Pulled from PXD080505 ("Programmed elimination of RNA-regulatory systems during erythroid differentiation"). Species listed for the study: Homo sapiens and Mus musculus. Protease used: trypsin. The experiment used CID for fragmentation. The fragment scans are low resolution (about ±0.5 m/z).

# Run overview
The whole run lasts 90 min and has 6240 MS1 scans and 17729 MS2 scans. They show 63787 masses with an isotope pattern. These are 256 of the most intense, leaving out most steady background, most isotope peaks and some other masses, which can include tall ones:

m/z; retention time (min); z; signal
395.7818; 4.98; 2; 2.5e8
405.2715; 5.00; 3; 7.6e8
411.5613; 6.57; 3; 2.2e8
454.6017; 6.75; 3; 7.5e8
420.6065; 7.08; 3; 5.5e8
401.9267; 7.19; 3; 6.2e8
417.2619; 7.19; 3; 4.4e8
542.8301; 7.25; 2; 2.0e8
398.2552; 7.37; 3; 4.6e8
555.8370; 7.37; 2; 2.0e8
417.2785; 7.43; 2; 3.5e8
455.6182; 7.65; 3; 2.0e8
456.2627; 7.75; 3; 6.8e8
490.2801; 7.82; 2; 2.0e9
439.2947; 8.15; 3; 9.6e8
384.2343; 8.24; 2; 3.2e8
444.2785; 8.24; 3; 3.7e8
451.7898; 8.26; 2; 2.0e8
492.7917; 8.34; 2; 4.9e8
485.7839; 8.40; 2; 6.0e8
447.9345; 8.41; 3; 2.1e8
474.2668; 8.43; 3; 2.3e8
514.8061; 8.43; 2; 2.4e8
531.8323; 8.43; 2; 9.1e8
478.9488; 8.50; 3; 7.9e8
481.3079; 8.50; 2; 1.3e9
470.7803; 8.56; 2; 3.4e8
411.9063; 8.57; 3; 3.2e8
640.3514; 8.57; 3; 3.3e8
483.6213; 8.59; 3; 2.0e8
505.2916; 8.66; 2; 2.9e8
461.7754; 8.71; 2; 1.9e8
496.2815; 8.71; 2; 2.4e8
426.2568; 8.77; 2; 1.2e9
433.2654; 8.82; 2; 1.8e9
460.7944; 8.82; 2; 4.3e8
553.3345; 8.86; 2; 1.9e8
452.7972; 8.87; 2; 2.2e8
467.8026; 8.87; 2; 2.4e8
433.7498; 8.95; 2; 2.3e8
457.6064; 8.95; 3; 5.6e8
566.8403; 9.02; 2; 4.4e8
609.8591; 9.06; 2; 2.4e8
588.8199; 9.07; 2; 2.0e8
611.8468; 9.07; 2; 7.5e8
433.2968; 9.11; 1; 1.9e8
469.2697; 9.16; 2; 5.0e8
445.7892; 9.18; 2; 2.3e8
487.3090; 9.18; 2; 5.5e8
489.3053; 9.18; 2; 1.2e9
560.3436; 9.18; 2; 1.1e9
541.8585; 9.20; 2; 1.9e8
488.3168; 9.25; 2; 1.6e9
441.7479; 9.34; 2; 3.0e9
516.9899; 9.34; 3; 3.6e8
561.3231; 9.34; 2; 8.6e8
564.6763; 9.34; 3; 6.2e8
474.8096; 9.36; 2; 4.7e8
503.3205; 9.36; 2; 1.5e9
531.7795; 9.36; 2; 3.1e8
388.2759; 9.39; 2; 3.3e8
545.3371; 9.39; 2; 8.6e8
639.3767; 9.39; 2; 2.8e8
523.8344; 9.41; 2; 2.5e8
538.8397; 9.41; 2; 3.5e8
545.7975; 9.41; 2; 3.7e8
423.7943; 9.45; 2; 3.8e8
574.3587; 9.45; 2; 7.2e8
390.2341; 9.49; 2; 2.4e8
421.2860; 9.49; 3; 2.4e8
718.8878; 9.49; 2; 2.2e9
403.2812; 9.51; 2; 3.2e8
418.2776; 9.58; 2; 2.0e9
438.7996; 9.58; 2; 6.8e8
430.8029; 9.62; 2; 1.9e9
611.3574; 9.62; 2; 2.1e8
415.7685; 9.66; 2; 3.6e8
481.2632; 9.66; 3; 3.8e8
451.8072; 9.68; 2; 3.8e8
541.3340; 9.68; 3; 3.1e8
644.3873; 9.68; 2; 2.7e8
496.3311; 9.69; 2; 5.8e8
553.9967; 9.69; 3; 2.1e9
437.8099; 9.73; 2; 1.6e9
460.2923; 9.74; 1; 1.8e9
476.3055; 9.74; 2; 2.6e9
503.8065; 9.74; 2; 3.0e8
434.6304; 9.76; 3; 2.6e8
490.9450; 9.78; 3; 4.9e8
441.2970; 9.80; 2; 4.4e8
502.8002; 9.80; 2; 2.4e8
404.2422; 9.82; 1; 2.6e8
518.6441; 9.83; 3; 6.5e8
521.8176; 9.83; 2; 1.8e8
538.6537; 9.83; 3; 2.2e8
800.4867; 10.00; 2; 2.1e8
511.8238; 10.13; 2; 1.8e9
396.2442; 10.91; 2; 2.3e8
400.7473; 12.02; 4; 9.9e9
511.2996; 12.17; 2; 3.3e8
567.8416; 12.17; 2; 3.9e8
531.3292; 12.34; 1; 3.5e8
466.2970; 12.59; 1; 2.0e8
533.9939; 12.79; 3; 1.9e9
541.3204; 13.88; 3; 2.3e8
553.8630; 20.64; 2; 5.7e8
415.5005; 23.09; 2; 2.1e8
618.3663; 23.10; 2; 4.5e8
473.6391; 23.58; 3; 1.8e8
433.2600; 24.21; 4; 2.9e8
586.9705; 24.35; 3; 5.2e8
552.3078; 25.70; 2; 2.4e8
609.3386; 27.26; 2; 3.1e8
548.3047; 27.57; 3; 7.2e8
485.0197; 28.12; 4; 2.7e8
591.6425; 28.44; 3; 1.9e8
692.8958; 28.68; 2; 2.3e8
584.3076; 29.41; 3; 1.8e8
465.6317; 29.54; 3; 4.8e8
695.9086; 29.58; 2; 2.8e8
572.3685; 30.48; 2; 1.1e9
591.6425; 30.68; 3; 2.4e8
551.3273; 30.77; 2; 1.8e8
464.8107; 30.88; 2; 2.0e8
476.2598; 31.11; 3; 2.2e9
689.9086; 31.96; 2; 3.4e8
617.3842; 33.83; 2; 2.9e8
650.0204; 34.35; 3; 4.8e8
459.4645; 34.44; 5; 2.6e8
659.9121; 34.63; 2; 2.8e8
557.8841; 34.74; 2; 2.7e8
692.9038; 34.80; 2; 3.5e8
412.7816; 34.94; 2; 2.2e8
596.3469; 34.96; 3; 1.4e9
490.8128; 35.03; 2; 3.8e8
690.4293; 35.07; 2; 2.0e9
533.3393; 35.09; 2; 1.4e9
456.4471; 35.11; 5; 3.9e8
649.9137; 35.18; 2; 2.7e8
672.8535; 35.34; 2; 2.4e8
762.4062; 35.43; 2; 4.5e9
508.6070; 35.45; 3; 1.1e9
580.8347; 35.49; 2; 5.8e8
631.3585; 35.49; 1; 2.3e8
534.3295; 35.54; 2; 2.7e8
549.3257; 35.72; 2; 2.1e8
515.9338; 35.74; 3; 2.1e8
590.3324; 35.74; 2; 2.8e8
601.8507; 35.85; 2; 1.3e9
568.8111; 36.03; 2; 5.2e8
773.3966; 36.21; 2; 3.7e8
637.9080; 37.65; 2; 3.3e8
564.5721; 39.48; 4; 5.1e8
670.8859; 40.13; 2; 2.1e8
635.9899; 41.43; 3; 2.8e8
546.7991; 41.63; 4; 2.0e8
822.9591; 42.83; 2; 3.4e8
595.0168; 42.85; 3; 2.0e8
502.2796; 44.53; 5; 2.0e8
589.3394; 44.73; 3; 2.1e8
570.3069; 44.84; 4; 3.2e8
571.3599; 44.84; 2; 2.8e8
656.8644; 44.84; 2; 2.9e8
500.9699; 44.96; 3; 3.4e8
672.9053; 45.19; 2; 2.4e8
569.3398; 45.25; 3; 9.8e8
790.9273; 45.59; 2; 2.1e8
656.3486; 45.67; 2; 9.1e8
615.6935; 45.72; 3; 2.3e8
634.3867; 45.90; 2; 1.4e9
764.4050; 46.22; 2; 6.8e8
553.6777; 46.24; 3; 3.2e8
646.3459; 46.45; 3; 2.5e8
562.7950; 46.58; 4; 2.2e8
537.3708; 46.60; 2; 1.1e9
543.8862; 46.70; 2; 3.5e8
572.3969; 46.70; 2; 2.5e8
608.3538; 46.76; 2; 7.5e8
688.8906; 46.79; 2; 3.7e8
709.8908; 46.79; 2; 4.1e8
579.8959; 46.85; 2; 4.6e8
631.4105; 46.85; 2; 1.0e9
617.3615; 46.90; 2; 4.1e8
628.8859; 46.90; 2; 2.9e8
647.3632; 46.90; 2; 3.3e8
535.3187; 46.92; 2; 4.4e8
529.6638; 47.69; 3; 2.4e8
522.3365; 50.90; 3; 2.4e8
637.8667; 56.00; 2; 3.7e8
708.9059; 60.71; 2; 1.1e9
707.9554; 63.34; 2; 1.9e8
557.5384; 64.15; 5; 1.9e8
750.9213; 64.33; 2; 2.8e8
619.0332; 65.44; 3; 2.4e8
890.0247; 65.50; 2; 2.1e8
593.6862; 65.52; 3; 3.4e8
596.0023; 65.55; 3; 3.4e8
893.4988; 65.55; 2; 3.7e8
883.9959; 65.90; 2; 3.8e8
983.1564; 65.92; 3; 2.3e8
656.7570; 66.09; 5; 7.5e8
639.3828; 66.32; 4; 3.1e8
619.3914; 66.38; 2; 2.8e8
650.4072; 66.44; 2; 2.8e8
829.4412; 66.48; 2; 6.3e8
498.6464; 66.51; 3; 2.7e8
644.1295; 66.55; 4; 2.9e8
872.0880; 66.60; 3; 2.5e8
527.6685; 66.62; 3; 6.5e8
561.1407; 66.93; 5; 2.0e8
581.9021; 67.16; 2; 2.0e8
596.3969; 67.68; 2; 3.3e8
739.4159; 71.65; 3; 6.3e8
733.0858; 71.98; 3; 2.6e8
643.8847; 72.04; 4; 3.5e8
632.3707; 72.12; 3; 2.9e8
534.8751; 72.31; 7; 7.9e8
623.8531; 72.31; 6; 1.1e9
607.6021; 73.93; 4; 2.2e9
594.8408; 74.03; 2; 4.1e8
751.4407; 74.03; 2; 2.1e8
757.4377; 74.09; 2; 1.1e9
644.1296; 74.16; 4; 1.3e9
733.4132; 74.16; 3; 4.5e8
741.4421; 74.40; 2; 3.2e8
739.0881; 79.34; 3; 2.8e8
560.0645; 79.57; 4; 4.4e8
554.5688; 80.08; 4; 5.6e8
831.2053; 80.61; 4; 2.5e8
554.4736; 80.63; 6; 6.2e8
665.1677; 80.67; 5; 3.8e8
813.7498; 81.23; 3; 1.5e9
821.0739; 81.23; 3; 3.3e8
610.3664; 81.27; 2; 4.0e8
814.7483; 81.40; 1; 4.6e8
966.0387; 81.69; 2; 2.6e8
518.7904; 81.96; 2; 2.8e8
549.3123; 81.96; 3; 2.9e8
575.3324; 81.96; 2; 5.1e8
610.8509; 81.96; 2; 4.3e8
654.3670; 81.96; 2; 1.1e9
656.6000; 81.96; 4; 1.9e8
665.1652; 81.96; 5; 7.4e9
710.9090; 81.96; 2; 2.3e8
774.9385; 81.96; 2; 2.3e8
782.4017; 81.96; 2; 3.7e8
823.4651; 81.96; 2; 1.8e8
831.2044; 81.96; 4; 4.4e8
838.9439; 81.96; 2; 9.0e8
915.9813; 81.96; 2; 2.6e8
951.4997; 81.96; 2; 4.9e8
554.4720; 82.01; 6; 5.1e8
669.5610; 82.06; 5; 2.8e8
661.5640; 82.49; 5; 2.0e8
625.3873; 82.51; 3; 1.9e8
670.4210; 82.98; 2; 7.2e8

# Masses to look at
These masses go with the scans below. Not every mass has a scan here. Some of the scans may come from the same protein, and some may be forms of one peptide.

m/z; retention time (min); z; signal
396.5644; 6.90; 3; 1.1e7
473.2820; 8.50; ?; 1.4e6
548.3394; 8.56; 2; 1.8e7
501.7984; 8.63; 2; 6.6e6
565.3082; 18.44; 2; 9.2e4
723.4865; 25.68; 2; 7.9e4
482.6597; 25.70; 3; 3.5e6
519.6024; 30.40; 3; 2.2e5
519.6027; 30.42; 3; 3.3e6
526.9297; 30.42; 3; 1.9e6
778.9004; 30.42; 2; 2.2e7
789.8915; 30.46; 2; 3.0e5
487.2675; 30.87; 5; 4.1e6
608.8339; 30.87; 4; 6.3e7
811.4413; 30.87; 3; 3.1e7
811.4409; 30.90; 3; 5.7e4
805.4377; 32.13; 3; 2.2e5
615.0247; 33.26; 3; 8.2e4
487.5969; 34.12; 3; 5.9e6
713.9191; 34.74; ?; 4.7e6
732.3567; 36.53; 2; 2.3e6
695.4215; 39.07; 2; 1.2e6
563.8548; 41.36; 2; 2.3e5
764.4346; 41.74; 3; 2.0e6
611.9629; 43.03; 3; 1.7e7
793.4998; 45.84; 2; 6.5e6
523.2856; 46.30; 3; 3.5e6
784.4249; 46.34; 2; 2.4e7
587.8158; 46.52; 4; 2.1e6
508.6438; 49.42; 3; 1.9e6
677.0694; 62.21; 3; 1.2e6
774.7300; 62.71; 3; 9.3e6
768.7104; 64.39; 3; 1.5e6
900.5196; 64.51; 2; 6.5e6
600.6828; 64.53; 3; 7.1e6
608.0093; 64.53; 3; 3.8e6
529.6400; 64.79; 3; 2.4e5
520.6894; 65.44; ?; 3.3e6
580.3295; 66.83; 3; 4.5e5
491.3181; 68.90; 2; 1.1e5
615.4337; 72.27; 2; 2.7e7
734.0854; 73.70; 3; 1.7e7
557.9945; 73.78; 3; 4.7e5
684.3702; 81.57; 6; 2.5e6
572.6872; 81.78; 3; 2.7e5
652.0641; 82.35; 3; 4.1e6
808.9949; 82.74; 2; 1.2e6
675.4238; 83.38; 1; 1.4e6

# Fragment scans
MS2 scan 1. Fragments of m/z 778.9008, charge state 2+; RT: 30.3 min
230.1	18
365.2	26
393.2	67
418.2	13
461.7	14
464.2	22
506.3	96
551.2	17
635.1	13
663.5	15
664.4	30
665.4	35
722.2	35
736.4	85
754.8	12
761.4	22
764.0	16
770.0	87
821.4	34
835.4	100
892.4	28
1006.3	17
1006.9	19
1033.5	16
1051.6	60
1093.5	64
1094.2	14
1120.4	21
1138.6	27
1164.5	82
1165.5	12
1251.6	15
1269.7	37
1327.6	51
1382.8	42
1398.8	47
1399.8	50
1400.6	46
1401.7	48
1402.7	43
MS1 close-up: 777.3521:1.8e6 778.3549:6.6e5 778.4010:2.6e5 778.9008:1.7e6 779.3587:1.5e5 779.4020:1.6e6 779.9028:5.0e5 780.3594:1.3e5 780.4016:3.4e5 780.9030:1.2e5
Interpretation: [+229.1629]-YASNAVSESMIR
Match confidence: 0.99
From: Aspartyl aminopeptidase (Dnpep, Q9Z2W0)
Annotation:
ion	m/z
a1	365.2
b1	393.2
b2	464.2
y4	506.3
b3	551.2
y5	635.1
b4	665.4
y6	722.2
b5	736.4
precursor-H2O(2+)	770.0
y7	821.4
b6	835.4
y8	892.4
y9	1006.3
b8-H2O	1033.5
b8	1051.6
y10	1093.5
b9-H2O	1120.4
b9	1138.6
y11	1164.5
y11 iso1	1165.5
b10-H2O	1251.6
b10	1269.7
b11	1382.8

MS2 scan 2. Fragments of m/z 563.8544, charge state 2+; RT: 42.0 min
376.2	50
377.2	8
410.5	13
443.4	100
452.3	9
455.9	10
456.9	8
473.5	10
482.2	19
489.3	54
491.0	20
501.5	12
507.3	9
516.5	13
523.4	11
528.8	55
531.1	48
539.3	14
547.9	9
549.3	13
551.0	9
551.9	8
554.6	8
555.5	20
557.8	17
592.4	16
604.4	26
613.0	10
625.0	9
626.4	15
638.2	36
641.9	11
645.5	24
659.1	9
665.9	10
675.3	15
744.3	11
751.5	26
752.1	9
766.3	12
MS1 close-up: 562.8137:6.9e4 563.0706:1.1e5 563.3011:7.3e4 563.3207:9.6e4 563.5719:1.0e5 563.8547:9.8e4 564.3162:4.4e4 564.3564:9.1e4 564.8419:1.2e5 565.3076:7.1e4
Interpretation: LGAPLADIK[+229.1629]
Match confidence: 0.99
From: GTP-binding protein (Ifi47, Q61635)
Annotation:
ion	m/z
y1	376.2
y1 iso1	377.2
y6(2+)	443.4
b5	452.3
y2	489.3
b6	523.4
y3	604.4
b7	638.2
y4	675.3
b8	751.5

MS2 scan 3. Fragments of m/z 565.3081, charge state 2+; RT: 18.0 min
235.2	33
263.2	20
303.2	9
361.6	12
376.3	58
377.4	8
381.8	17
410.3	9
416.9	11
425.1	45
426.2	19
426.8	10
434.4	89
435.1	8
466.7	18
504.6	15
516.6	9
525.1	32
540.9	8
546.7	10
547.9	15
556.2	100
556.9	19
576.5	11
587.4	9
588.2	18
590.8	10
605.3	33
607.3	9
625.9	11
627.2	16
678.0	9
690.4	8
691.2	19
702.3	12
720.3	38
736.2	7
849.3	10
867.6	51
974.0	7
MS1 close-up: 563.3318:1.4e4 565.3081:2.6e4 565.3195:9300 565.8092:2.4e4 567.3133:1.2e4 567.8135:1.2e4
Interpretation: YVFDTQK[+229.1629]
Match confidence: 0.98
From: Selenocysteine-specific elongation factor (Eefsec, Q9JHW4)
Annotation:
ion	m/z
a2	235.2
b2	263.2
y1	376.3
y1 iso1	377.4
b3	410.3
y5(2+)	434.4
b4	525.1
precursor-H2O(2+)	556.2
y3-H2O	587.4
y3	605.3
y4-H2O	702.3
y4	720.3
b6-H2O	736.2
y5	867.6

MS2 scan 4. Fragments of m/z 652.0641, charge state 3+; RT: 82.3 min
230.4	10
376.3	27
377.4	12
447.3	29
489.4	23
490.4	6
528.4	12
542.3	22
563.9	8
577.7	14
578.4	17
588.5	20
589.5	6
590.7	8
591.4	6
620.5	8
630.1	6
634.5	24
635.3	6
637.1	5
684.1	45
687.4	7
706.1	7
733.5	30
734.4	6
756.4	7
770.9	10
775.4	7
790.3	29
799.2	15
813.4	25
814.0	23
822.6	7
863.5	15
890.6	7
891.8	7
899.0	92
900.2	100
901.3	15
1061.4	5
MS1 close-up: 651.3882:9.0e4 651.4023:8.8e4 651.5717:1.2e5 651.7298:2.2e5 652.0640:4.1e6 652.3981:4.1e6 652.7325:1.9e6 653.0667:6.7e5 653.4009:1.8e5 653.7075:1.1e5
Interpretation: no confident match

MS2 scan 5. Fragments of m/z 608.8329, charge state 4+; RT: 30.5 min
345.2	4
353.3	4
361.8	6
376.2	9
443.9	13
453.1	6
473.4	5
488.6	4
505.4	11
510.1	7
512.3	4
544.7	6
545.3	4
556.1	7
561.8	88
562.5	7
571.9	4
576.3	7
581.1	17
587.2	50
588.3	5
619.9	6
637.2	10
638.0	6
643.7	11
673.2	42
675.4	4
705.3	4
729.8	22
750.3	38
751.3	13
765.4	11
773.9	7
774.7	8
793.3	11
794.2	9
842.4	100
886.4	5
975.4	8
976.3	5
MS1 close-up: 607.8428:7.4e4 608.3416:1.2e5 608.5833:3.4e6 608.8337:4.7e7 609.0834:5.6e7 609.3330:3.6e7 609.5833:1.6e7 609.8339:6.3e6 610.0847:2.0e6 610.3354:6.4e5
Interpretation: [+229.1629]-DQNYPGAIAIHHPNVAEK[+229.1629]
Match confidence: 0.99
From: Protease 1 (P15636, Achromobacter lyticus), a common contaminant
Annotation:
ion	m/z
b1	345.2
y1	376.2
y6(2+)	443.9
b2	473.4
y2	505.4
y7(2+)	512.3
y14(3+)	561.8
y3	576.3
b3	587.2
b3 iso1	588.3
y9(2+) or b10(2+)	637.2
b16(3+)	643.7
y10(2+)	673.2
y4	675.4
b11(2+)	705.3
y11(2+)	729.8
b4	750.3
b4 iso1	751.3
b12(2+)	773.9
y13(2+)	793.3
y14(2+)	842.4
b7	975.4
b7 iso1	976.3

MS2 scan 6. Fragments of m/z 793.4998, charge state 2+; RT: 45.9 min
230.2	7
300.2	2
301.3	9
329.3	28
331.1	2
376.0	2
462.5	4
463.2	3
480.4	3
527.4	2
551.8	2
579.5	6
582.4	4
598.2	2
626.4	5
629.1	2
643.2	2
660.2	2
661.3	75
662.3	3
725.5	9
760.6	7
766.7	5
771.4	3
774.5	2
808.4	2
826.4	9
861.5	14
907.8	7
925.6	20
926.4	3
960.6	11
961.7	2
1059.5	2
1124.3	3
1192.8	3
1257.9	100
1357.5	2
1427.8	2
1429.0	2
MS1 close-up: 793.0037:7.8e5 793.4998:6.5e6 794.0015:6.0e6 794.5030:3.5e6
Interpretation: [+229.1629]-VPTVVTVPTSK[+229.1629]
Match confidence: 0.99
From: MICAL-like protein 2 (Micall2, Q3TN34)
Annotation:
ion	m/z
a1	301.3
b1	329.3
y2	463.2
b3	527.4
b4	626.4
y4	661.3
y4 iso1	662.3
b5	725.5
y5	760.6
b6	826.4
y6	861.5
b7	925.6
b7 iso1	926.4
y7	960.6
y7 iso1	961.7
b10-H2O	1192.8
y10	1257.9

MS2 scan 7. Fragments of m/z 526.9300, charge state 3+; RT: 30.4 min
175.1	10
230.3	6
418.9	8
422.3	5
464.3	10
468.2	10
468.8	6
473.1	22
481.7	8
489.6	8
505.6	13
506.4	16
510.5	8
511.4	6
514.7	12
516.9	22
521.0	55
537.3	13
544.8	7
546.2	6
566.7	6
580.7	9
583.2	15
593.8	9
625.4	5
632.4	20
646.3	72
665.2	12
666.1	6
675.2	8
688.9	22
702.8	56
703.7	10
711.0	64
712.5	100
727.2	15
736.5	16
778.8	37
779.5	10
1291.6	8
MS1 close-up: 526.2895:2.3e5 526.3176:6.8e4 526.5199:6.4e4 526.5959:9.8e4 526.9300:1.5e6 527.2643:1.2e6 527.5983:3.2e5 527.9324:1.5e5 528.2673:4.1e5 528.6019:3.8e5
Relative to scan 1, this peptide measures about 21.98 Da heavier. Recurring here: that scan's b2, b4, b5 and y4. Moved by the same mass: scan 1's b10 to 1291.6.
Interpretation: [+229.1629]-YASNAVSESMIR with a sodium ion in place of a proton (+21.982 Da); the site is not settled
Match confidence: 0.90
From: Aspartyl aminopeptidase (Dnpep, Q9Z2W0)
Annotation:
ion	m/z
y1	175.1
y7(2+)	422.3
b2	464.3
y4	506.4
y9(2+)	514.7
precursor-H2O(3+)	521.0
b8(2+)	537.3
b9(2+)	580.7
y11(2+)	593.8
b10(2+)	646.3
b4	665.2
b4 iso1	666.1
b11(2+)	702.8
y6-NH3	727.2
b5	736.5
b10	1291.6

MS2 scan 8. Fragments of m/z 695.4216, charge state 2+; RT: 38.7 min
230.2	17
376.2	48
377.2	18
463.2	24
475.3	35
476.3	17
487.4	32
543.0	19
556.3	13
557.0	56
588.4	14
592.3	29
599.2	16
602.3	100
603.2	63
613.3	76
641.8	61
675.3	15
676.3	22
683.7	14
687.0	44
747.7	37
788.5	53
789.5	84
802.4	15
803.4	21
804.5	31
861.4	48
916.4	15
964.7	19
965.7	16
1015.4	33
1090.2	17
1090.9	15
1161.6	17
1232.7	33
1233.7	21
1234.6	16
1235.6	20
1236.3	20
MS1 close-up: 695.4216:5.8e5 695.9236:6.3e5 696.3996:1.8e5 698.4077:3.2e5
Interpretation: [+229.1629]-AGEDLSIVK[+229.1629]
Match confidence: 0.99
From: Zinc finger ZZ-type and EF-hand domain-containing protein 1 (Zzef1, Q5SSH7)
Annotation:
ion	m/z
y1	376.2
y2	475.3
b3	487.4
y3	588.4
b4	602.3
y4	675.3
y5	788.5
b6	802.4

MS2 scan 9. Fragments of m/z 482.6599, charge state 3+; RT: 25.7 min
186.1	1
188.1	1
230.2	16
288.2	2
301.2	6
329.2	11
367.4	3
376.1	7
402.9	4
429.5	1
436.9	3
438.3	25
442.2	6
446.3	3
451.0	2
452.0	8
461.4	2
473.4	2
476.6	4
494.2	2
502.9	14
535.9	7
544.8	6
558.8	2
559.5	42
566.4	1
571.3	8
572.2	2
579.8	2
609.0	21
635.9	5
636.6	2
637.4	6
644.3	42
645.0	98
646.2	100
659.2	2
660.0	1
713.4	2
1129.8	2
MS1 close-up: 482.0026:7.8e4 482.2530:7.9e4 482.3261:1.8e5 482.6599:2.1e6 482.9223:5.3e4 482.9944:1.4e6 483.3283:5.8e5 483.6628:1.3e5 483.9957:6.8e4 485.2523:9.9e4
Interpretation: [+229.1629]-VIEAAK[+229.1629]K[+229.1629]
Match confidence: 0.99
From: Hydroxyacylglutathione hydrolase, mitochondrial (Hagh, Q99KB8)
Annotation:
ion	m/z
a1	301.2
b1	329.2
y1	376.1
y3(2+)	402.9
y4(2+)	438.3
b2	442.2
precursor-H2O(3+)	476.6
y5(2+)	502.9
b6(2+)	535.9
y6(2+)	559.5
b3	571.3
b3 iso1	572.2
b5	713.4

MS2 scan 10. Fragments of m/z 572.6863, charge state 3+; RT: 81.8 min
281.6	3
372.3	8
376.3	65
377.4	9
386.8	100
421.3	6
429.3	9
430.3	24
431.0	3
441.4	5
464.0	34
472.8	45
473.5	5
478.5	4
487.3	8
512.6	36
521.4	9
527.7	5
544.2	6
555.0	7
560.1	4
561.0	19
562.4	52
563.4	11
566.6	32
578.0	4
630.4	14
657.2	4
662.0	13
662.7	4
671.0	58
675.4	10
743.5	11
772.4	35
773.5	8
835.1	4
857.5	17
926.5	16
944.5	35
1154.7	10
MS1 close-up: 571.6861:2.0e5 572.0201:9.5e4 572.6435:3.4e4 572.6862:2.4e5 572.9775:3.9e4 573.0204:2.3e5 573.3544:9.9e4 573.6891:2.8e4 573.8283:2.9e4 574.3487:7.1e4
Interpretation: [+229.1629]-LTSVLNSPLWK[+229.1629]
Match confidence: 0.99
From: Zinc finger ZZ-type and EF-hand domain-containing protein 1 (Zzef1, Q5SSH7)
Annotation:
ion	m/z
y2(2+)	281.6
b5(2+)	372.3
y1	376.3
y1 iso1	377.4
y4(2+)	386.8
y5-H2O(2+)	421.3
b6(2+)	429.3
y5(2+)	430.3
b7-H2O(2+)	464.0
b7(2+)	472.8
y6-H2O(2+)	478.5
y6(2+)	487.3
b8-H2O(2+)	512.6
b8(2+)	521.4
y2	562.4
y2 iso1	563.4
precursor-H2O(3+)	566.6
b9(2+)	578.0
b4	630.4
b10-H2O(2+)	662.0
b10(2+)	671.0
y3	675.4
b5	743.5
y4	772.4
y4 iso1	773.5
b6	857.5
b7-H2O	926.5
b7	944.5
b9	1154.7

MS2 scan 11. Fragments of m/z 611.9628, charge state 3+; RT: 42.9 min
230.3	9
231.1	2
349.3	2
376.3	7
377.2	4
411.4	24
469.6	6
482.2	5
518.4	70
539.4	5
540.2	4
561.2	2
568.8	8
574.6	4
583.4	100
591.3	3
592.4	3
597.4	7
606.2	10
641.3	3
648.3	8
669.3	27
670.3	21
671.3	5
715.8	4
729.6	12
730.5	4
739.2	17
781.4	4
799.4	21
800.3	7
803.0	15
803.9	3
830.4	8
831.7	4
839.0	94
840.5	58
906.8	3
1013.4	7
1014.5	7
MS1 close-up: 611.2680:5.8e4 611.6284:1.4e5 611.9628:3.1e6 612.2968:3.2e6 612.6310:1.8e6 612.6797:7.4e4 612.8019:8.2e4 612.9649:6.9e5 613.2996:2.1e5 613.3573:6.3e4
Interpretation: [+229.1629]-FYEGTADEMYK[+229.1629] plus a sodium ion in place of a proton (+21.982 Da), site not determined
Match confidence: 0.90
From: Hydroxyacylglutathione hydrolase, mitochondrial (Hagh, Q99KB8)
Annotation:
ion	m/z
a1	349.3
y1	376.3
b7(2+)	518.4
y2	539.4
y8(2+)	583.4
precursor-H2O(3+)	606.2
a3	641.3
b3	669.3
y10(2+)	729.6
y4-H2O	781.4
y4	799.4
y4 iso1	800.3

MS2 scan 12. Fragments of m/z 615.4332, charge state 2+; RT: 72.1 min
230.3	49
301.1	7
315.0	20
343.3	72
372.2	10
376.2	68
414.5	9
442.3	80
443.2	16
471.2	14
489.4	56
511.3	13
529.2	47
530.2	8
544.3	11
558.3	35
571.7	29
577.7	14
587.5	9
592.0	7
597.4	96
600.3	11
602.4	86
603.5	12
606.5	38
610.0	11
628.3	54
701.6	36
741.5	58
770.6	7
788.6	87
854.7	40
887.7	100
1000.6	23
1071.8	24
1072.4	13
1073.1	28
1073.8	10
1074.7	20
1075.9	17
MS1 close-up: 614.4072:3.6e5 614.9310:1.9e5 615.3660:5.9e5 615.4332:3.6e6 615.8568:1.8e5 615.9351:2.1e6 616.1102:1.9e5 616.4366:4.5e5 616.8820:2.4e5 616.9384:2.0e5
Interpretation: [+229.1629]-LVSVLIK[+229.1629]
Match confidence: 0.70
Close rivals: [+229.1629]-LVSVLLK[+229.1629] (0.25)
The I/L forms fit the peaks equally well.
From: Cyclin-D1-binding protein 1 (Ccndbp1, Q3TVC7) (or a close relative)
Annotation, taking the likeliest candidate:
ion	m/z
b1	343.3
y1	376.2
a2	414.5
b2	442.3
b2 iso1	443.2
y2-H2O	471.2
y2	489.4
b3-H2O	511.3
b3	529.2
b3 iso1	530.2
y3	602.4
y3 iso1	603.5
precursor-H2O(2+)	606.5
b4	628.3
y4	701.6
b5	741.5
y5-H2O	770.6
y5	788.6
b6	854.7
y6	887.7

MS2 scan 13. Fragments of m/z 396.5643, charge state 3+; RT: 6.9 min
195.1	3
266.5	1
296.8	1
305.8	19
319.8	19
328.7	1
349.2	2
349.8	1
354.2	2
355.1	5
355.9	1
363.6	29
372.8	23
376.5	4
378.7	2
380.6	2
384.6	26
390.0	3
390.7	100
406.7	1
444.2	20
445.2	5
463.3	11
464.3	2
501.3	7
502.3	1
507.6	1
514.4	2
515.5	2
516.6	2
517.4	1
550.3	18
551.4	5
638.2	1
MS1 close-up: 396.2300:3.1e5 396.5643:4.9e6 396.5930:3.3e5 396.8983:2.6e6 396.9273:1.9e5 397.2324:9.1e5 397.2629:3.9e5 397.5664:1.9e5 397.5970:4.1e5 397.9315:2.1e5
Interpretation: [+229.1629]-VDGHSSK[+229.1629]
Match confidence: 0.95
From: Eukaryotic translation elongation factor 1 epsilon-1 (Eef1e1, Q9D1M4)
Annotation:
ion	m/z
b4(2+)	319.8
b5(2+) or y5-H2O(2+)	363.6
y5(2+)	372.8
y1	376.5
precursor-H2O(3+)	390.7
b2	444.2
y2	463.3
y2 iso1	464.3
b3	501.3
b3 iso1	502.3
y3	550.3
y3 iso1	551.4

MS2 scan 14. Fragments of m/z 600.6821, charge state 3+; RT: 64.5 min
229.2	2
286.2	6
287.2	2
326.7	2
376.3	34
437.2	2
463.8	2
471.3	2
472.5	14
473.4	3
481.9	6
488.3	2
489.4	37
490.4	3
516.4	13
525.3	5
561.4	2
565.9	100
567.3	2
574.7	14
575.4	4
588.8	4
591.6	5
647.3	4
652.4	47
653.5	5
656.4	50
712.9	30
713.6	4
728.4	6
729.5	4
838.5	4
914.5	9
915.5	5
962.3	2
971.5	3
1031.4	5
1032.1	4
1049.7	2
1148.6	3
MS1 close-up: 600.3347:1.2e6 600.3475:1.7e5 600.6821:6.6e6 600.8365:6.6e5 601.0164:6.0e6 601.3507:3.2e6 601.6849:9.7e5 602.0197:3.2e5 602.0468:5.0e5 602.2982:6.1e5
Interpretation: [+229.1629]-FLAENSASVYIK[+229.1629]
Match confidence: 0.99
From: Cullin-3 (Cul3, Q9JLV5)
Annotation:
ion	m/z
y1	376.3
b2-H2O or y2-NH3	472.5
b7(2+)	481.9
y2	489.4
b8-H2O(2+)	516.4
b8(2+)	525.3
b3	561.4
b9-H2O(2+)	565.9
b9(2+)	574.7
y3	652.4
y3 iso1	653.5
b11(2+) or y11(2+)	712.9
y5	838.5
b8	1049.7
b9	1148.6

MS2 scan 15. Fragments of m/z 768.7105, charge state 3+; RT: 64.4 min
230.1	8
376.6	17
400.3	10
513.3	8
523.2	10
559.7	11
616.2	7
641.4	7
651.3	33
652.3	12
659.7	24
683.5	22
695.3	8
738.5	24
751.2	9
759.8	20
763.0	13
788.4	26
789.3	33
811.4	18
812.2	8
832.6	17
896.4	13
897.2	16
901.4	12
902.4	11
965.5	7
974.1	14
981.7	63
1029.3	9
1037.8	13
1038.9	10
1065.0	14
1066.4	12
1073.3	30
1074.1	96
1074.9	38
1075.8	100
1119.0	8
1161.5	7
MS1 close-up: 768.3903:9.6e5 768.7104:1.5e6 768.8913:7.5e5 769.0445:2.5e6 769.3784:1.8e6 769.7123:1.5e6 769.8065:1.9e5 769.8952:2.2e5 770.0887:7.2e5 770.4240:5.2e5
Interpretation: [+229.1629]-LGIQGSYFC[+57.0215]SQEC[+57.0215]FK[+229.1629] + a sodium ion in place of a proton (+21.982 Da) (site open)
Match confidence: 0.90
From: Methionine aminopeptidase 1 (Metap1, Q8BP48)
Annotation:
ion	m/z
b2	400.3
b3	513.3
y2	523.2
b4	641.4
y3	683.5
precursor-H2O(3+)	763.0
b12(2+)	811.4
y11(2+)	832.6
y12(2+)	896.4
y14(2+)	981.7

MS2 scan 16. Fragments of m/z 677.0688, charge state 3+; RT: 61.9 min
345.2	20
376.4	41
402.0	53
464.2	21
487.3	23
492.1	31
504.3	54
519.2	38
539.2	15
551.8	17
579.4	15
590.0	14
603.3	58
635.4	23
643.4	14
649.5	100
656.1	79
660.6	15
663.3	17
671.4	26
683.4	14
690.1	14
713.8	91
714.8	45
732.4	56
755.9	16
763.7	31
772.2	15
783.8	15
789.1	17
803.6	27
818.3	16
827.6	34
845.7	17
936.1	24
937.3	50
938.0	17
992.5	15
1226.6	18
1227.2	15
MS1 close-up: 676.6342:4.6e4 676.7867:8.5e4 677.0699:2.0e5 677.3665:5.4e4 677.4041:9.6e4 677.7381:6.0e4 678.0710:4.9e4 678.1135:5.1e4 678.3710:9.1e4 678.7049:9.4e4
Interpretation: [+229.1629]-K[+229.1629]TDSFFLEVQK[+229.1629]
Match confidence: 0.99
From: Zinc finger ZZ-type and EF-hand domain-containing protein 1 (Zzef1, Q5SSH7)
Annotation:
ion	m/z
b2(2+)	345.2
y1	376.4
y2-NH3	487.3
y2	504.3
b5(2+)	519.2
y3	603.3
b7(2+)	649.5
a2	660.6
b8(2+)	713.8
y4	732.4
b9(2+)	763.7
b3	803.6
b10(2+)	827.6
y5	845.7
y6	992.5
y8	1226.6

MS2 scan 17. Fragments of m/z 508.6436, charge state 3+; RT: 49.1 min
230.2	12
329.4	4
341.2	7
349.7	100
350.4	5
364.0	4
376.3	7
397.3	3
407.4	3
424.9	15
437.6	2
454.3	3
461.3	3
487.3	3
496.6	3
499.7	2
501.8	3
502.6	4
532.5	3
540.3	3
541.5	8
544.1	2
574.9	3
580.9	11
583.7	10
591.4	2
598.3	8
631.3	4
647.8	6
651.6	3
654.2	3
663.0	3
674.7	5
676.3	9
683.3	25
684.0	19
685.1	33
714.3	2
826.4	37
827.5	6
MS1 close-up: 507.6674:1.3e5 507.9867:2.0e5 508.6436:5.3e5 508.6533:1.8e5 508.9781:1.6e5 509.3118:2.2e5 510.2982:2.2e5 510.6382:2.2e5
Interpretation: [+229.1629]-VVLIGDSGVGK[+229.1629] with a sodium ion in place of a proton (+21.982 Da) (unlocalised)
Match confidence: 0.40
From: Ras-related protein Rab-11B (Rab11b, P46638) (or a close relative), if the peptide is right
Annotation:
ion	m/z
b1	329.4
y1	376.3
y6(2+)	407.4
b6(2+)	424.9
y3	532.5
b3	541.5
b10(2+)	574.9
y10(2+)	598.3
y5	676.3

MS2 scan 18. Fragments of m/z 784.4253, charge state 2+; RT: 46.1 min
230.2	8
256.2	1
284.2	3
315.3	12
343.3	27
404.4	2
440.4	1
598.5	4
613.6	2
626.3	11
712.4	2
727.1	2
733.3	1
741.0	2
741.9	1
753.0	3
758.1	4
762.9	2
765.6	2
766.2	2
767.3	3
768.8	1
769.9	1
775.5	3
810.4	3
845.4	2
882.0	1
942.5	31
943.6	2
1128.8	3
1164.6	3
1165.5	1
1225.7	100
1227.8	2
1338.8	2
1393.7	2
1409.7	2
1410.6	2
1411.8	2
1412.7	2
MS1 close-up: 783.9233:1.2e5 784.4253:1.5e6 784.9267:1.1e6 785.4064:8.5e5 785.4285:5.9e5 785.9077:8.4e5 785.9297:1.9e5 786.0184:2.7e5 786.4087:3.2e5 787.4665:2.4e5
Interpretation: [+229.1629]-LPWPSPQETQR
Match confidence: 0.99
From: Cyclin-D1-binding protein 1 (Ccndbp1, Q3TVC7)
Annotation:
ion	m/z
a1	315.3
b1	343.3
y3	404.4
a3	598.5
b3	626.3
precursor-H2O(2+)	775.5
b5	810.4
y8	942.5
y8 iso1	943.6
y9	1128.8
b8	1164.6
b8 iso1	1165.5
y10	1225.7

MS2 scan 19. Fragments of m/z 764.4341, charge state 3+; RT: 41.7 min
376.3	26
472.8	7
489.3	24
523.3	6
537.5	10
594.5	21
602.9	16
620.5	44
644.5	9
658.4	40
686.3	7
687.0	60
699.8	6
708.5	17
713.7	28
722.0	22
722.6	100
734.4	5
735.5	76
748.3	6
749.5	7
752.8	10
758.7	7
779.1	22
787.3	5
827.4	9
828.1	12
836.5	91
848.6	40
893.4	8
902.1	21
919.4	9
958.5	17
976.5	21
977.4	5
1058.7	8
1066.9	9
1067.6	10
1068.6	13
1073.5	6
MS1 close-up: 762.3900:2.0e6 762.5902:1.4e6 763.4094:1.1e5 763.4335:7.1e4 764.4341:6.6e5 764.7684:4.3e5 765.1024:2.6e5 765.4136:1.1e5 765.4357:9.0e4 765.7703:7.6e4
Interpretation: [+229.1629]-K[+229.1629]VEEENQGAIDMIK[+229.1629]
Match confidence: 0.99
From: Cytospin-B (Specc1, Q5SXY1)
Annotation:
ion	m/z
y1	376.3
b4(2+)	472.8
y2	489.3
b5(2+)	537.5
b6(2+)	594.5
y3	620.5
b7(2+) or a2	658.4
b8(2+)	687.0
b9(2+)	722.6
y4	735.5
precursor-H2O(3+)	758.7
b10(2+)	779.1
b11-H2O(2+)	827.4
b11(2+)	836.5
y5	848.6
b12(2+)	902.1
y6	919.4
b13(2+)	958.5
y7	976.5
y7 iso1	977.4
b5	1073.5

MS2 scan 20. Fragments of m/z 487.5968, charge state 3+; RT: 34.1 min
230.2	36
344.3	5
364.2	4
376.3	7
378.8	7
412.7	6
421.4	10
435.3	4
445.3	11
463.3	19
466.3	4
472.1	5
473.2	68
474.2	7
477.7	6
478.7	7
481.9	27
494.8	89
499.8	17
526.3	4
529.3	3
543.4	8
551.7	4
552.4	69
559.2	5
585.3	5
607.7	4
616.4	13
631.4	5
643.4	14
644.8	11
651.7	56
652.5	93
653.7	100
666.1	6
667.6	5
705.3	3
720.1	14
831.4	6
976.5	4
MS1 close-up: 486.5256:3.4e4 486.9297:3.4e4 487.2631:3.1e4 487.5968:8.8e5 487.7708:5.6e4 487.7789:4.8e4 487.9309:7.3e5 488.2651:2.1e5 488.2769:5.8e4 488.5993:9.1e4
Interpretation: [+229.1629]-NEFNLESK[+229.1629] with a sodium ion in place of a proton (+21.982 Da) (unlocalised)
Match confidence: 0.90
From: Ras-related protein Rab-11B (Rab11b, P46638) (or a close relative)
Annotation:
ion	m/z
b1	344.3
y4(2+)	364.2
y1	376.3
y5(2+)	421.4
a2 or y2-H2O	445.3
y2	463.3
b2	473.2
b2 iso1	474.2
precursor-H2O(3+)	481.9
y6(2+)	494.8
b6(2+)	499.8
b7(2+)	543.4
y7(2+)	559.2

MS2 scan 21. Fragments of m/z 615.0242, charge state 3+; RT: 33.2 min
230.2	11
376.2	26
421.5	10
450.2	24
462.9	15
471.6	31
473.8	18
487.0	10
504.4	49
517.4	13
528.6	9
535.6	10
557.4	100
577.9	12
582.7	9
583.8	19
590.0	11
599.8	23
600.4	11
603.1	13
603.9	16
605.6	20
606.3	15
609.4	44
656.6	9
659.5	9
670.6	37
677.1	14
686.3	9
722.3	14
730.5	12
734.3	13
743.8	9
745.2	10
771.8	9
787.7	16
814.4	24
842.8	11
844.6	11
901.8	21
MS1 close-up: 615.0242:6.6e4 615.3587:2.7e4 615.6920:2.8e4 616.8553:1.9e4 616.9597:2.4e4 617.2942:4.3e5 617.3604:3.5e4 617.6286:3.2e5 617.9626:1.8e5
Interpretation: [+229.1629]-TFQAHQNGLLQK[+229.1629]
Match confidence: 0.99
From: Thioredoxin reductase 3 (Txnrd3, Q99MD6)
Annotation:
ion	m/z
y1	376.2
a2	450.2
b6-H2O(2+)	462.9
b6(2+)	471.6
y2	504.4
b8(2+)	557.4
y8(2+)	583.8
y3-NH3	600.4
b3	606.3
precursor-H2O(3+)	609.4
b10(2+)	670.6
y4	730.5
b11(2+)	734.3
y5	787.7
b5	814.4

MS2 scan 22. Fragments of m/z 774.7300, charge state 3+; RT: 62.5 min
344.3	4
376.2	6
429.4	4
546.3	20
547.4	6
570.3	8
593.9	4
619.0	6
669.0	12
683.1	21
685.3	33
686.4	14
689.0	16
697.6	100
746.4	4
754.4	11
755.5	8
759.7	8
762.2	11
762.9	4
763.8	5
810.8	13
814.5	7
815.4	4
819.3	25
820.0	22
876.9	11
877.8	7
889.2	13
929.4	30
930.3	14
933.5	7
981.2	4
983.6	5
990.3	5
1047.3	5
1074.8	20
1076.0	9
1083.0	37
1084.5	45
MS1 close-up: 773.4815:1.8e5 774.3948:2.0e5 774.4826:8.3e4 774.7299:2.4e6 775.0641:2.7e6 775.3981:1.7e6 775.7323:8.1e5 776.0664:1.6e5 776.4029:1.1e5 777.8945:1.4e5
Interpretation: not identified

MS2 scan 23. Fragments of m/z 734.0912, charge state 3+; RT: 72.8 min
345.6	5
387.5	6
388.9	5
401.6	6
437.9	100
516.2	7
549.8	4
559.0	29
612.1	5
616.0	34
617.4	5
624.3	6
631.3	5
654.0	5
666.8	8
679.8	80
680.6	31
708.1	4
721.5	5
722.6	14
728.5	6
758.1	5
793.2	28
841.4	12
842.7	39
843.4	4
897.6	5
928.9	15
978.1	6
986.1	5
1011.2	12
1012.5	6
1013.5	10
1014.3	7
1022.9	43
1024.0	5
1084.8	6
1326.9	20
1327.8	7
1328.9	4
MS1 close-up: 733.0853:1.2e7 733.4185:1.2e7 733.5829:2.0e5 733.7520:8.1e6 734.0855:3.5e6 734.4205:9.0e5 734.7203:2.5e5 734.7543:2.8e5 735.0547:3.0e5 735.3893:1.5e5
Interpretation: [+229.1629]-DK[+229.1629]GDLELEIIVLNDR
Match confidence: 0.99
From: Outer dense fiber protein 2 (Odf2, A3KGV1)
Annotation:
ion	m/z
b4(2+)	437.9
b6(2+)	559.0
b8(2+)	679.8
y12(2+)	721.5
b10(2+)	793.2
y7 or b11(2+)	842.7
y14(2+)	928.9
b14(2+)	1013.5
y9	1084.8
y11	1326.9
y11 iso1	1327.8

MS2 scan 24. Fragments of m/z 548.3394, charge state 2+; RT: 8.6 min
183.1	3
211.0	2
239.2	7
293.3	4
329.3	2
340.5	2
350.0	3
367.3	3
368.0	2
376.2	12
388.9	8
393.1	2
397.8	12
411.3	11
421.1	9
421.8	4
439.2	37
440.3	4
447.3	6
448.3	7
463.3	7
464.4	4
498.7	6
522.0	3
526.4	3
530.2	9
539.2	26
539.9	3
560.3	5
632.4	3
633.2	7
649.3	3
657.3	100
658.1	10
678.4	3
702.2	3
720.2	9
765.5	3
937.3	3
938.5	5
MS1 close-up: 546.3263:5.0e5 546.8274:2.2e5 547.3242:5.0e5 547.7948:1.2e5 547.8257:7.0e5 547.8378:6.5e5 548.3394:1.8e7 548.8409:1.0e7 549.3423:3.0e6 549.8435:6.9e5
Interpretation: VTTHPLAK[+229.1629]
Match confidence: 0.99
From: Parkinson disease protein 7 homolog (Park7, Q99LX0)
Annotation:
ion	m/z
b2-H2O	183.1
y4(2+)	329.3
y1	376.2
y5(2+)	397.8
b4-H2O	421.1
b4	439.2
b4 iso1	440.3
y2	447.3
y6(2+)	448.3
precursor-H2O(2+)	539.2
y3	560.3
b6	649.3
y4	657.3
b7-H2O	702.2
b7	720.2

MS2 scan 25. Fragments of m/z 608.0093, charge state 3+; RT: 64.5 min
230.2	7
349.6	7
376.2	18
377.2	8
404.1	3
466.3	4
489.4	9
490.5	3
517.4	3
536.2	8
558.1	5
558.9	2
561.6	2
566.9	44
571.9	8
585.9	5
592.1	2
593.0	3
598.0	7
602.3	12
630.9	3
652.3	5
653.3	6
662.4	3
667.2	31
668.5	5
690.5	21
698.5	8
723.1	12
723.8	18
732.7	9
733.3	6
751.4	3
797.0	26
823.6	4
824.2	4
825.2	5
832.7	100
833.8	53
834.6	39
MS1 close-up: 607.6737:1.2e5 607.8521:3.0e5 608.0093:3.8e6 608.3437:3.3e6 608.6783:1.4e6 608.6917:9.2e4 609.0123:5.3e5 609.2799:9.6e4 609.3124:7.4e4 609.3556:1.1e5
Interpretation: unidentified

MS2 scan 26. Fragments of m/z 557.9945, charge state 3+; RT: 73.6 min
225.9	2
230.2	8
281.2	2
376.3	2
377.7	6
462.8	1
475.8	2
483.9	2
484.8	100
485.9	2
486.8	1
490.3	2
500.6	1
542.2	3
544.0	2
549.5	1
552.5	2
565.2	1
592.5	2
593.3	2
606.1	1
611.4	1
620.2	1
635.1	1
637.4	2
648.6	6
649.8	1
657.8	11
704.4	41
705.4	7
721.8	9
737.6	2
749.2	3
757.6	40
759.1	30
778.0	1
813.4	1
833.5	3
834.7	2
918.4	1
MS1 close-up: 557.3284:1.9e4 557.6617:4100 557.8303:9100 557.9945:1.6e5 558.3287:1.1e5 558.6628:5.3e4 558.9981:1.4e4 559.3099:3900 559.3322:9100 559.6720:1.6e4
Interpretation: [+229.1629]-FIVDLTVQEK[+229.1629] plus a sodium ion in place of a proton (+21.982 Da), site not determined
Match confidence: 0.85
From: Eukaryotic translation elongation factor 1 epsilon-1 (Eef1e1, Q9D1M4)
Annotation:
ion	m/z
y4(2+)	377.7
y6-H2O(2+)	475.8
y6(2+)	484.8
y7(2+)	542.2
y9(2+)	648.6
b4	704.4
b4 iso1	705.4

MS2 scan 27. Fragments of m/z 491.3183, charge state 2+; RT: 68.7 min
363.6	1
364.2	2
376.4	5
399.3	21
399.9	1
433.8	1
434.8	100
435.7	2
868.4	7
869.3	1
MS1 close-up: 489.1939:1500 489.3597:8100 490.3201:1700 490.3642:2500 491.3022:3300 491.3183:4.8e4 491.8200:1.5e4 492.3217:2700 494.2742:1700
Interpretation: not identified

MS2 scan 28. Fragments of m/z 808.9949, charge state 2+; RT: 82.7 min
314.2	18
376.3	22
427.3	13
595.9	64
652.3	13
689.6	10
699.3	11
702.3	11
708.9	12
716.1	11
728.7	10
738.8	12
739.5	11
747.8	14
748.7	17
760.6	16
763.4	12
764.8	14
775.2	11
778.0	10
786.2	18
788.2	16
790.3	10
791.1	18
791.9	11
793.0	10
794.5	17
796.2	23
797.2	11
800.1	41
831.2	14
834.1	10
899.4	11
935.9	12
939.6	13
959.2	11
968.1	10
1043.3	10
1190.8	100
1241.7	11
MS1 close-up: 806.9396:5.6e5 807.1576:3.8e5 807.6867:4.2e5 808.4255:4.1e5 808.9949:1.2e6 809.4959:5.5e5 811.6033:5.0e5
Interpretation: SLLIPYLDNLVK[+229.1629]
Match confidence: 0.99
From: Importin-5 (Ipo5, Q8BKC5)
Annotation:
ion	m/z
b3	314.2
y1	376.3
b4	427.3
y8(2+)	595.9
y9(2+)	652.3
y4	702.3
y10(2+)	708.9
precursor-H2O(2+)	800.1
y8	1190.8
b11	1241.7

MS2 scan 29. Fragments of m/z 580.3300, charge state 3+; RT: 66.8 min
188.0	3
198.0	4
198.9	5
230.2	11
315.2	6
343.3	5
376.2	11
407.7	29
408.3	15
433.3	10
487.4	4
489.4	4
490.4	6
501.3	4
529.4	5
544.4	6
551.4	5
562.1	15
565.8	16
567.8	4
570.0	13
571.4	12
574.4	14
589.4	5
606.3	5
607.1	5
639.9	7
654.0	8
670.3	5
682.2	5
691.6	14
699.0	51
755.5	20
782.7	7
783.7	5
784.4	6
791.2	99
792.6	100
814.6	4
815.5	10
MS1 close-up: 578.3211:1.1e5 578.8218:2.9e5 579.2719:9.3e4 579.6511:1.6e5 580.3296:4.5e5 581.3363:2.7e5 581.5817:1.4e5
Interpretation: [+229.1629]-IWSPLVTEEGK[+229.1629] with a sodium ion in place of a proton (+21.982 Da) (unlocalised)
Match confidence: 0.90
From: PDZ and LIM domain protein 1 (Pdlim1, O70400)
Annotation:
ion	m/z
a1	315.2
b1	343.3
y1	376.2
y5(2+)	407.7
y2	433.3
a2	501.3
b2	529.4
y3-H2O	544.4
y3 or y8(2+)	562.1
precursor-H2O(3+)	574.4
b8(2+)	589.4
b9(2+)	654.0
y10(2+)	699.0
y5	814.6

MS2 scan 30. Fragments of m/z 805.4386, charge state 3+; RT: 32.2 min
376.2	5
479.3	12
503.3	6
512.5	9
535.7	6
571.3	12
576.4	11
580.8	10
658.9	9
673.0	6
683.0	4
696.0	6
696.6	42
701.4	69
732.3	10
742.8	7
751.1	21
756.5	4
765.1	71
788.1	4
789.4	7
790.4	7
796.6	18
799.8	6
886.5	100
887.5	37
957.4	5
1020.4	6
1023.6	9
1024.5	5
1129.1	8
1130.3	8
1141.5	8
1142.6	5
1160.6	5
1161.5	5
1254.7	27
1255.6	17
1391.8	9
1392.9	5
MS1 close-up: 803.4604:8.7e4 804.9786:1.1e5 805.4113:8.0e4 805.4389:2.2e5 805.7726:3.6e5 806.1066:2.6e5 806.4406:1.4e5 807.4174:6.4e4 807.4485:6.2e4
Against scan 5, this peptide measures about 18.01 Da lighter. Recurring here: that scan's y1, y3, y7(2+) and y10(2+). Shifted by that mass, divided by the ion's charge: scan 5's b4 to 732.3, b7 to 957.4, b11(2+) to 696.6.
Interpretation: [+229.1629]-D[-18.0106]QNYPGAIAIHHPNVAEK[+229.1629]
Match confidence: 0.80
From: Protease 1 (P15636, Achromobacter lyticus), a common contaminant, if the peptide is right
Annotation:
ion	m/z
y1	376.2
b7(2+)	479.3
y7(2+)	512.5
b9(2+)	571.3
y3	576.4
y8(2+) or b14(3+)	580.8
y10(2+)	673.0
b11(2+)	696.6
b4	732.3
y12(2+) or b12(2+)	765.1
y5	789.4
precursor-H2O(3+)	799.8
y6 or b6	886.5
b7	957.4
b17(2+)	1020.4
y7	1023.6
y7 iso1	1024.5
b9	1141.5
y8	1160.6
b10	1254.7
b10 iso1	1255.6
b11	1391.8
b11 iso1	1392.9

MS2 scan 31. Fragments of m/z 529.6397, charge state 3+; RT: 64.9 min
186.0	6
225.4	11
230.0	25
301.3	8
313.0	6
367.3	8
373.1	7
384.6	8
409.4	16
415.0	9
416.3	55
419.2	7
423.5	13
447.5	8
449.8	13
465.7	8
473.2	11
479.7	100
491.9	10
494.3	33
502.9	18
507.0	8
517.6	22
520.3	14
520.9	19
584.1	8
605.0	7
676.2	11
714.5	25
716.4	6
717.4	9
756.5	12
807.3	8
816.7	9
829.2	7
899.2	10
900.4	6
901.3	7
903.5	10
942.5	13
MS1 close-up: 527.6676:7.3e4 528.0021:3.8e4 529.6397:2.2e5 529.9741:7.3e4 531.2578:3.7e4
Interpretation: unidentified

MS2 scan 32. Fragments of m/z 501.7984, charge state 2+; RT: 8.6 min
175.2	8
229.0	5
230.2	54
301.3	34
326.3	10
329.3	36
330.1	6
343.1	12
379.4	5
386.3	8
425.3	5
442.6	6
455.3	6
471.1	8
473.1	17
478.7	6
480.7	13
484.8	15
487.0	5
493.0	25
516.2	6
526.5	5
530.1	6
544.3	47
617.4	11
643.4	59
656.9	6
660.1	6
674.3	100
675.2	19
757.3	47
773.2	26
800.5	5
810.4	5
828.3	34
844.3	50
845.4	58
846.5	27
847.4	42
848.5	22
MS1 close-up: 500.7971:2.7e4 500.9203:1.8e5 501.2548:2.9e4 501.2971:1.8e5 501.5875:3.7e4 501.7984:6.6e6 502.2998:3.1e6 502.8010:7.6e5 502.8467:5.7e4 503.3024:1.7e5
Interpretation: [+229.1629]-VGSAVNAR
Match confidence: 0.99
From: RAD50-interacting protein 1 (Rint1, Q8BZ36)
Annotation:
ion	m/z
y1	175.2
y2-NH3	229.0
y4(2+)	230.2
a1	301.3
b1	329.3
y3-NH3	343.1
b2	386.3
b3-H2O	455.3
b3	473.1
precursor-H2O(2+)	493.0
a4	516.2
b4-H2O	526.5
b4	544.3
y6	617.4
b5	643.4
y7	674.3
y7 iso1	675.2
b6	757.3
a7	800.5
b7-H2O	810.4
b7	828.3

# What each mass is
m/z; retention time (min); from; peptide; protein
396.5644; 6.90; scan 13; [+229.1629]-VDGHSSK[+229.1629]; Eef1e1
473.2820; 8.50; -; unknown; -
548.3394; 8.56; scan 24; VTTHPLAK[+229.1629]; Park7
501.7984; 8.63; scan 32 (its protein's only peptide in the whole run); [+229.1629]-VGSAVNAR; Rint1 (rests on one peptide)
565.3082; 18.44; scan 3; YVFDTQK[+229.1629]; Eefsec
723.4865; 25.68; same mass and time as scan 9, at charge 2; [+229.1629]-VIEAAK[+229.1629]K[+229.1629]; Hagh
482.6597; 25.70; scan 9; [+229.1629]-VIEAAK[+229.1629]K[+229.1629]; Hagh
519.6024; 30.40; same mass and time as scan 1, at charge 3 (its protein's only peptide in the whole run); [+229.1629]-YASNAVSESMIR; Dnpep (rests on one peptide)
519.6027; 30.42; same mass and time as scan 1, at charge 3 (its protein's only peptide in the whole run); [+229.1629]-YASNAVSESMIR; Dnpep (rests on one peptide)
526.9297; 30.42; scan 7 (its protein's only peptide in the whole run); [+229.1629]-YASNAVSESMIR with a sodium ion in place of a proton (+21.982 Da) (unlocalised); Dnpep (rests on one peptide)
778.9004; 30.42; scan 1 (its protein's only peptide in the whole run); [+229.1629]-YASNAVSESMIR; Dnpep (rests on one peptide)
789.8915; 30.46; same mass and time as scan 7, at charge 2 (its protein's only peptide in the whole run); [+229.1629]-YASNAVSESMIR, carrying a sodium ion in place of a proton (+21.982 Da) at an undetermined site; Dnpep (rests on one peptide)
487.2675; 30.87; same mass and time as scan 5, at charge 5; [+229.1629]-DQNYPGAIAIHHPNVAEK[+229.1629]; Protease 1 (P15636) of Achromobacter lyticus, a contaminant
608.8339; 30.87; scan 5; [+229.1629]-DQNYPGAIAIHHPNVAEK[+229.1629]; Protease 1 (P15636) of Achromobacter lyticus, a contaminant
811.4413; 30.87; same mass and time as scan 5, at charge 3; [+229.1629]-DQNYPGAIAIHHPNVAEK[+229.1629]; Protease 1 (P15636) of Achromobacter lyticus, a contaminant
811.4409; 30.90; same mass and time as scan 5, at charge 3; [+229.1629]-DQNYPGAIAIHHPNVAEK[+229.1629]; Protease 1 (P15636) of Achromobacter lyticus, a contaminant
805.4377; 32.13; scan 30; [+229.1629]-D[-18.0106]QNYPGAIAIHHPNVAEK[+229.1629] (uncertain); Protease 1 (P15636) of Achromobacter lyticus, a contaminant, if the peptide is right
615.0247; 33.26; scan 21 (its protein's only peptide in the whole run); [+229.1629]-TFQAHQNGLLQK[+229.1629]; Txnrd3 (rests on one peptide)
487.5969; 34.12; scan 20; [+229.1629]-NEFNLESK[+229.1629] with a sodium ion in place of a proton (+21.982 Da); the site is not settled; Rab11b (or a close relative)
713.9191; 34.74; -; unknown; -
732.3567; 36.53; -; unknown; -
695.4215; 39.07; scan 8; [+229.1629]-AGEDLSIVK[+229.1629]; Zzef1
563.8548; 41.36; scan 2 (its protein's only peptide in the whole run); LGAPLADIK[+229.1629]; Ifi47 (rests on one peptide)
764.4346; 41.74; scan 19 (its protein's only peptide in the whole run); [+229.1629]-K[+229.1629]VEEENQGAIDMIK[+229.1629]; Specc1 (rests on one peptide)
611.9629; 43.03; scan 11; [+229.1629]-FYEGTADEMYK[+229.1629], carrying a sodium ion in place of a proton (+21.982 Da) at an undetermined site; Hagh
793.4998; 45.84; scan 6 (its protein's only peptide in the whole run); [+229.1629]-VPTVVTVPTSK[+229.1629]; Micall2 (rests on one peptide)
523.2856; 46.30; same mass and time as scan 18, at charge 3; [+229.1629]-LPWPSPQETQR; Ccndbp1
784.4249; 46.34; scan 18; [+229.1629]-LPWPSPQETQR; Ccndbp1
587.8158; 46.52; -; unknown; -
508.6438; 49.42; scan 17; [+229.1629]-VVLIGDSGVGK[+229.1629] plus a sodium ion in place of a proton (+21.982 Da), site not determined (only a guess); Rab11b (or a close relative), if the peptide is right
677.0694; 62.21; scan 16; [+229.1629]-K[+229.1629]TDSFFLEVQK[+229.1629]; Zzef1
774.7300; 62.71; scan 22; unknown; -
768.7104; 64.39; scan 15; [+229.1629]-LGIQGSYFC[+57.0215]SQEC[+57.0215]FK[+229.1629] plus a sodium ion in place of a proton (+21.982 Da), site not determined; Metap1
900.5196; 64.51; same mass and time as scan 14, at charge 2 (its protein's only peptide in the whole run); [+229.1629]-FLAENSASVYIK[+229.1629]; Cul3 (rests on one peptide)
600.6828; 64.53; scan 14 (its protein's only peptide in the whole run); [+229.1629]-FLAENSASVYIK[+229.1629]; Cul3 (rests on one peptide)
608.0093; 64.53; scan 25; unknown; -
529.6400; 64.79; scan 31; unknown; -
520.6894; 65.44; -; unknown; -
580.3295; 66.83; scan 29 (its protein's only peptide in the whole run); [+229.1629]-IWSPLVTEEGK[+229.1629], carrying a sodium ion in place of a proton (+21.982 Da) at an undetermined site; Pdlim1 (rests on one peptide)
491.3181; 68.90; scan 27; unknown; -
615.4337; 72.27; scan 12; [+229.1629]-LVSVLIK[+229.1629] (I or L uncertain); Ccndbp1 (or a close relative)
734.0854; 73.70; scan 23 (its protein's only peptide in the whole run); [+229.1629]-DK[+229.1629]GDLELEIIVLNDR; Odf2 (rests on one peptide)
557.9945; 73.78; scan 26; [+229.1629]-FIVDLTVQEK[+229.1629] with a sodium ion in place of a proton (+21.982 Da) (unlocalised); Eef1e1
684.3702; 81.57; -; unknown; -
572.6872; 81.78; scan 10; [+229.1629]-LTSVLNSPLWK[+229.1629]; Zzef1
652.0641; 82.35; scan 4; unknown; -
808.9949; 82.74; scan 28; SLLIPYLDNLVK[+229.1629]; Ipo5
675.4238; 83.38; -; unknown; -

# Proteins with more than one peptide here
- Scans 8, 10 and 16: 3 peptides of Zinc finger ZZ-type and EF-hand domain-containing protein 1 (Zzef1, Q5SSH7). These scans cover residues 1241-1251, 2017-2025 and 2454-2464 of its 2924 residues.
- Scans 9 and 11: 2 peptides of Hydroxyacylglutathione hydrolase, mitochondrial (Hagh, Q99KB8). These scans cover residues 85-91 and 193-203 of its 309 residues.
- Scans 12 and 18: 2 peptides of Cyclin-D1-binding protein 1 (Ccndbp1, Q3TVC7). These scans cover residues 74-84 and 307-313 of its 356 residues. 1 of the peptides could also come from a close relative.
- Scans 13 and 26: 2 peptides of Eukaryotic translation elongation factor 1 epsilon-1 (Eef1e1, Q9D1M4). These scans cover residues 82-88 and 127-136 of its 174 residues.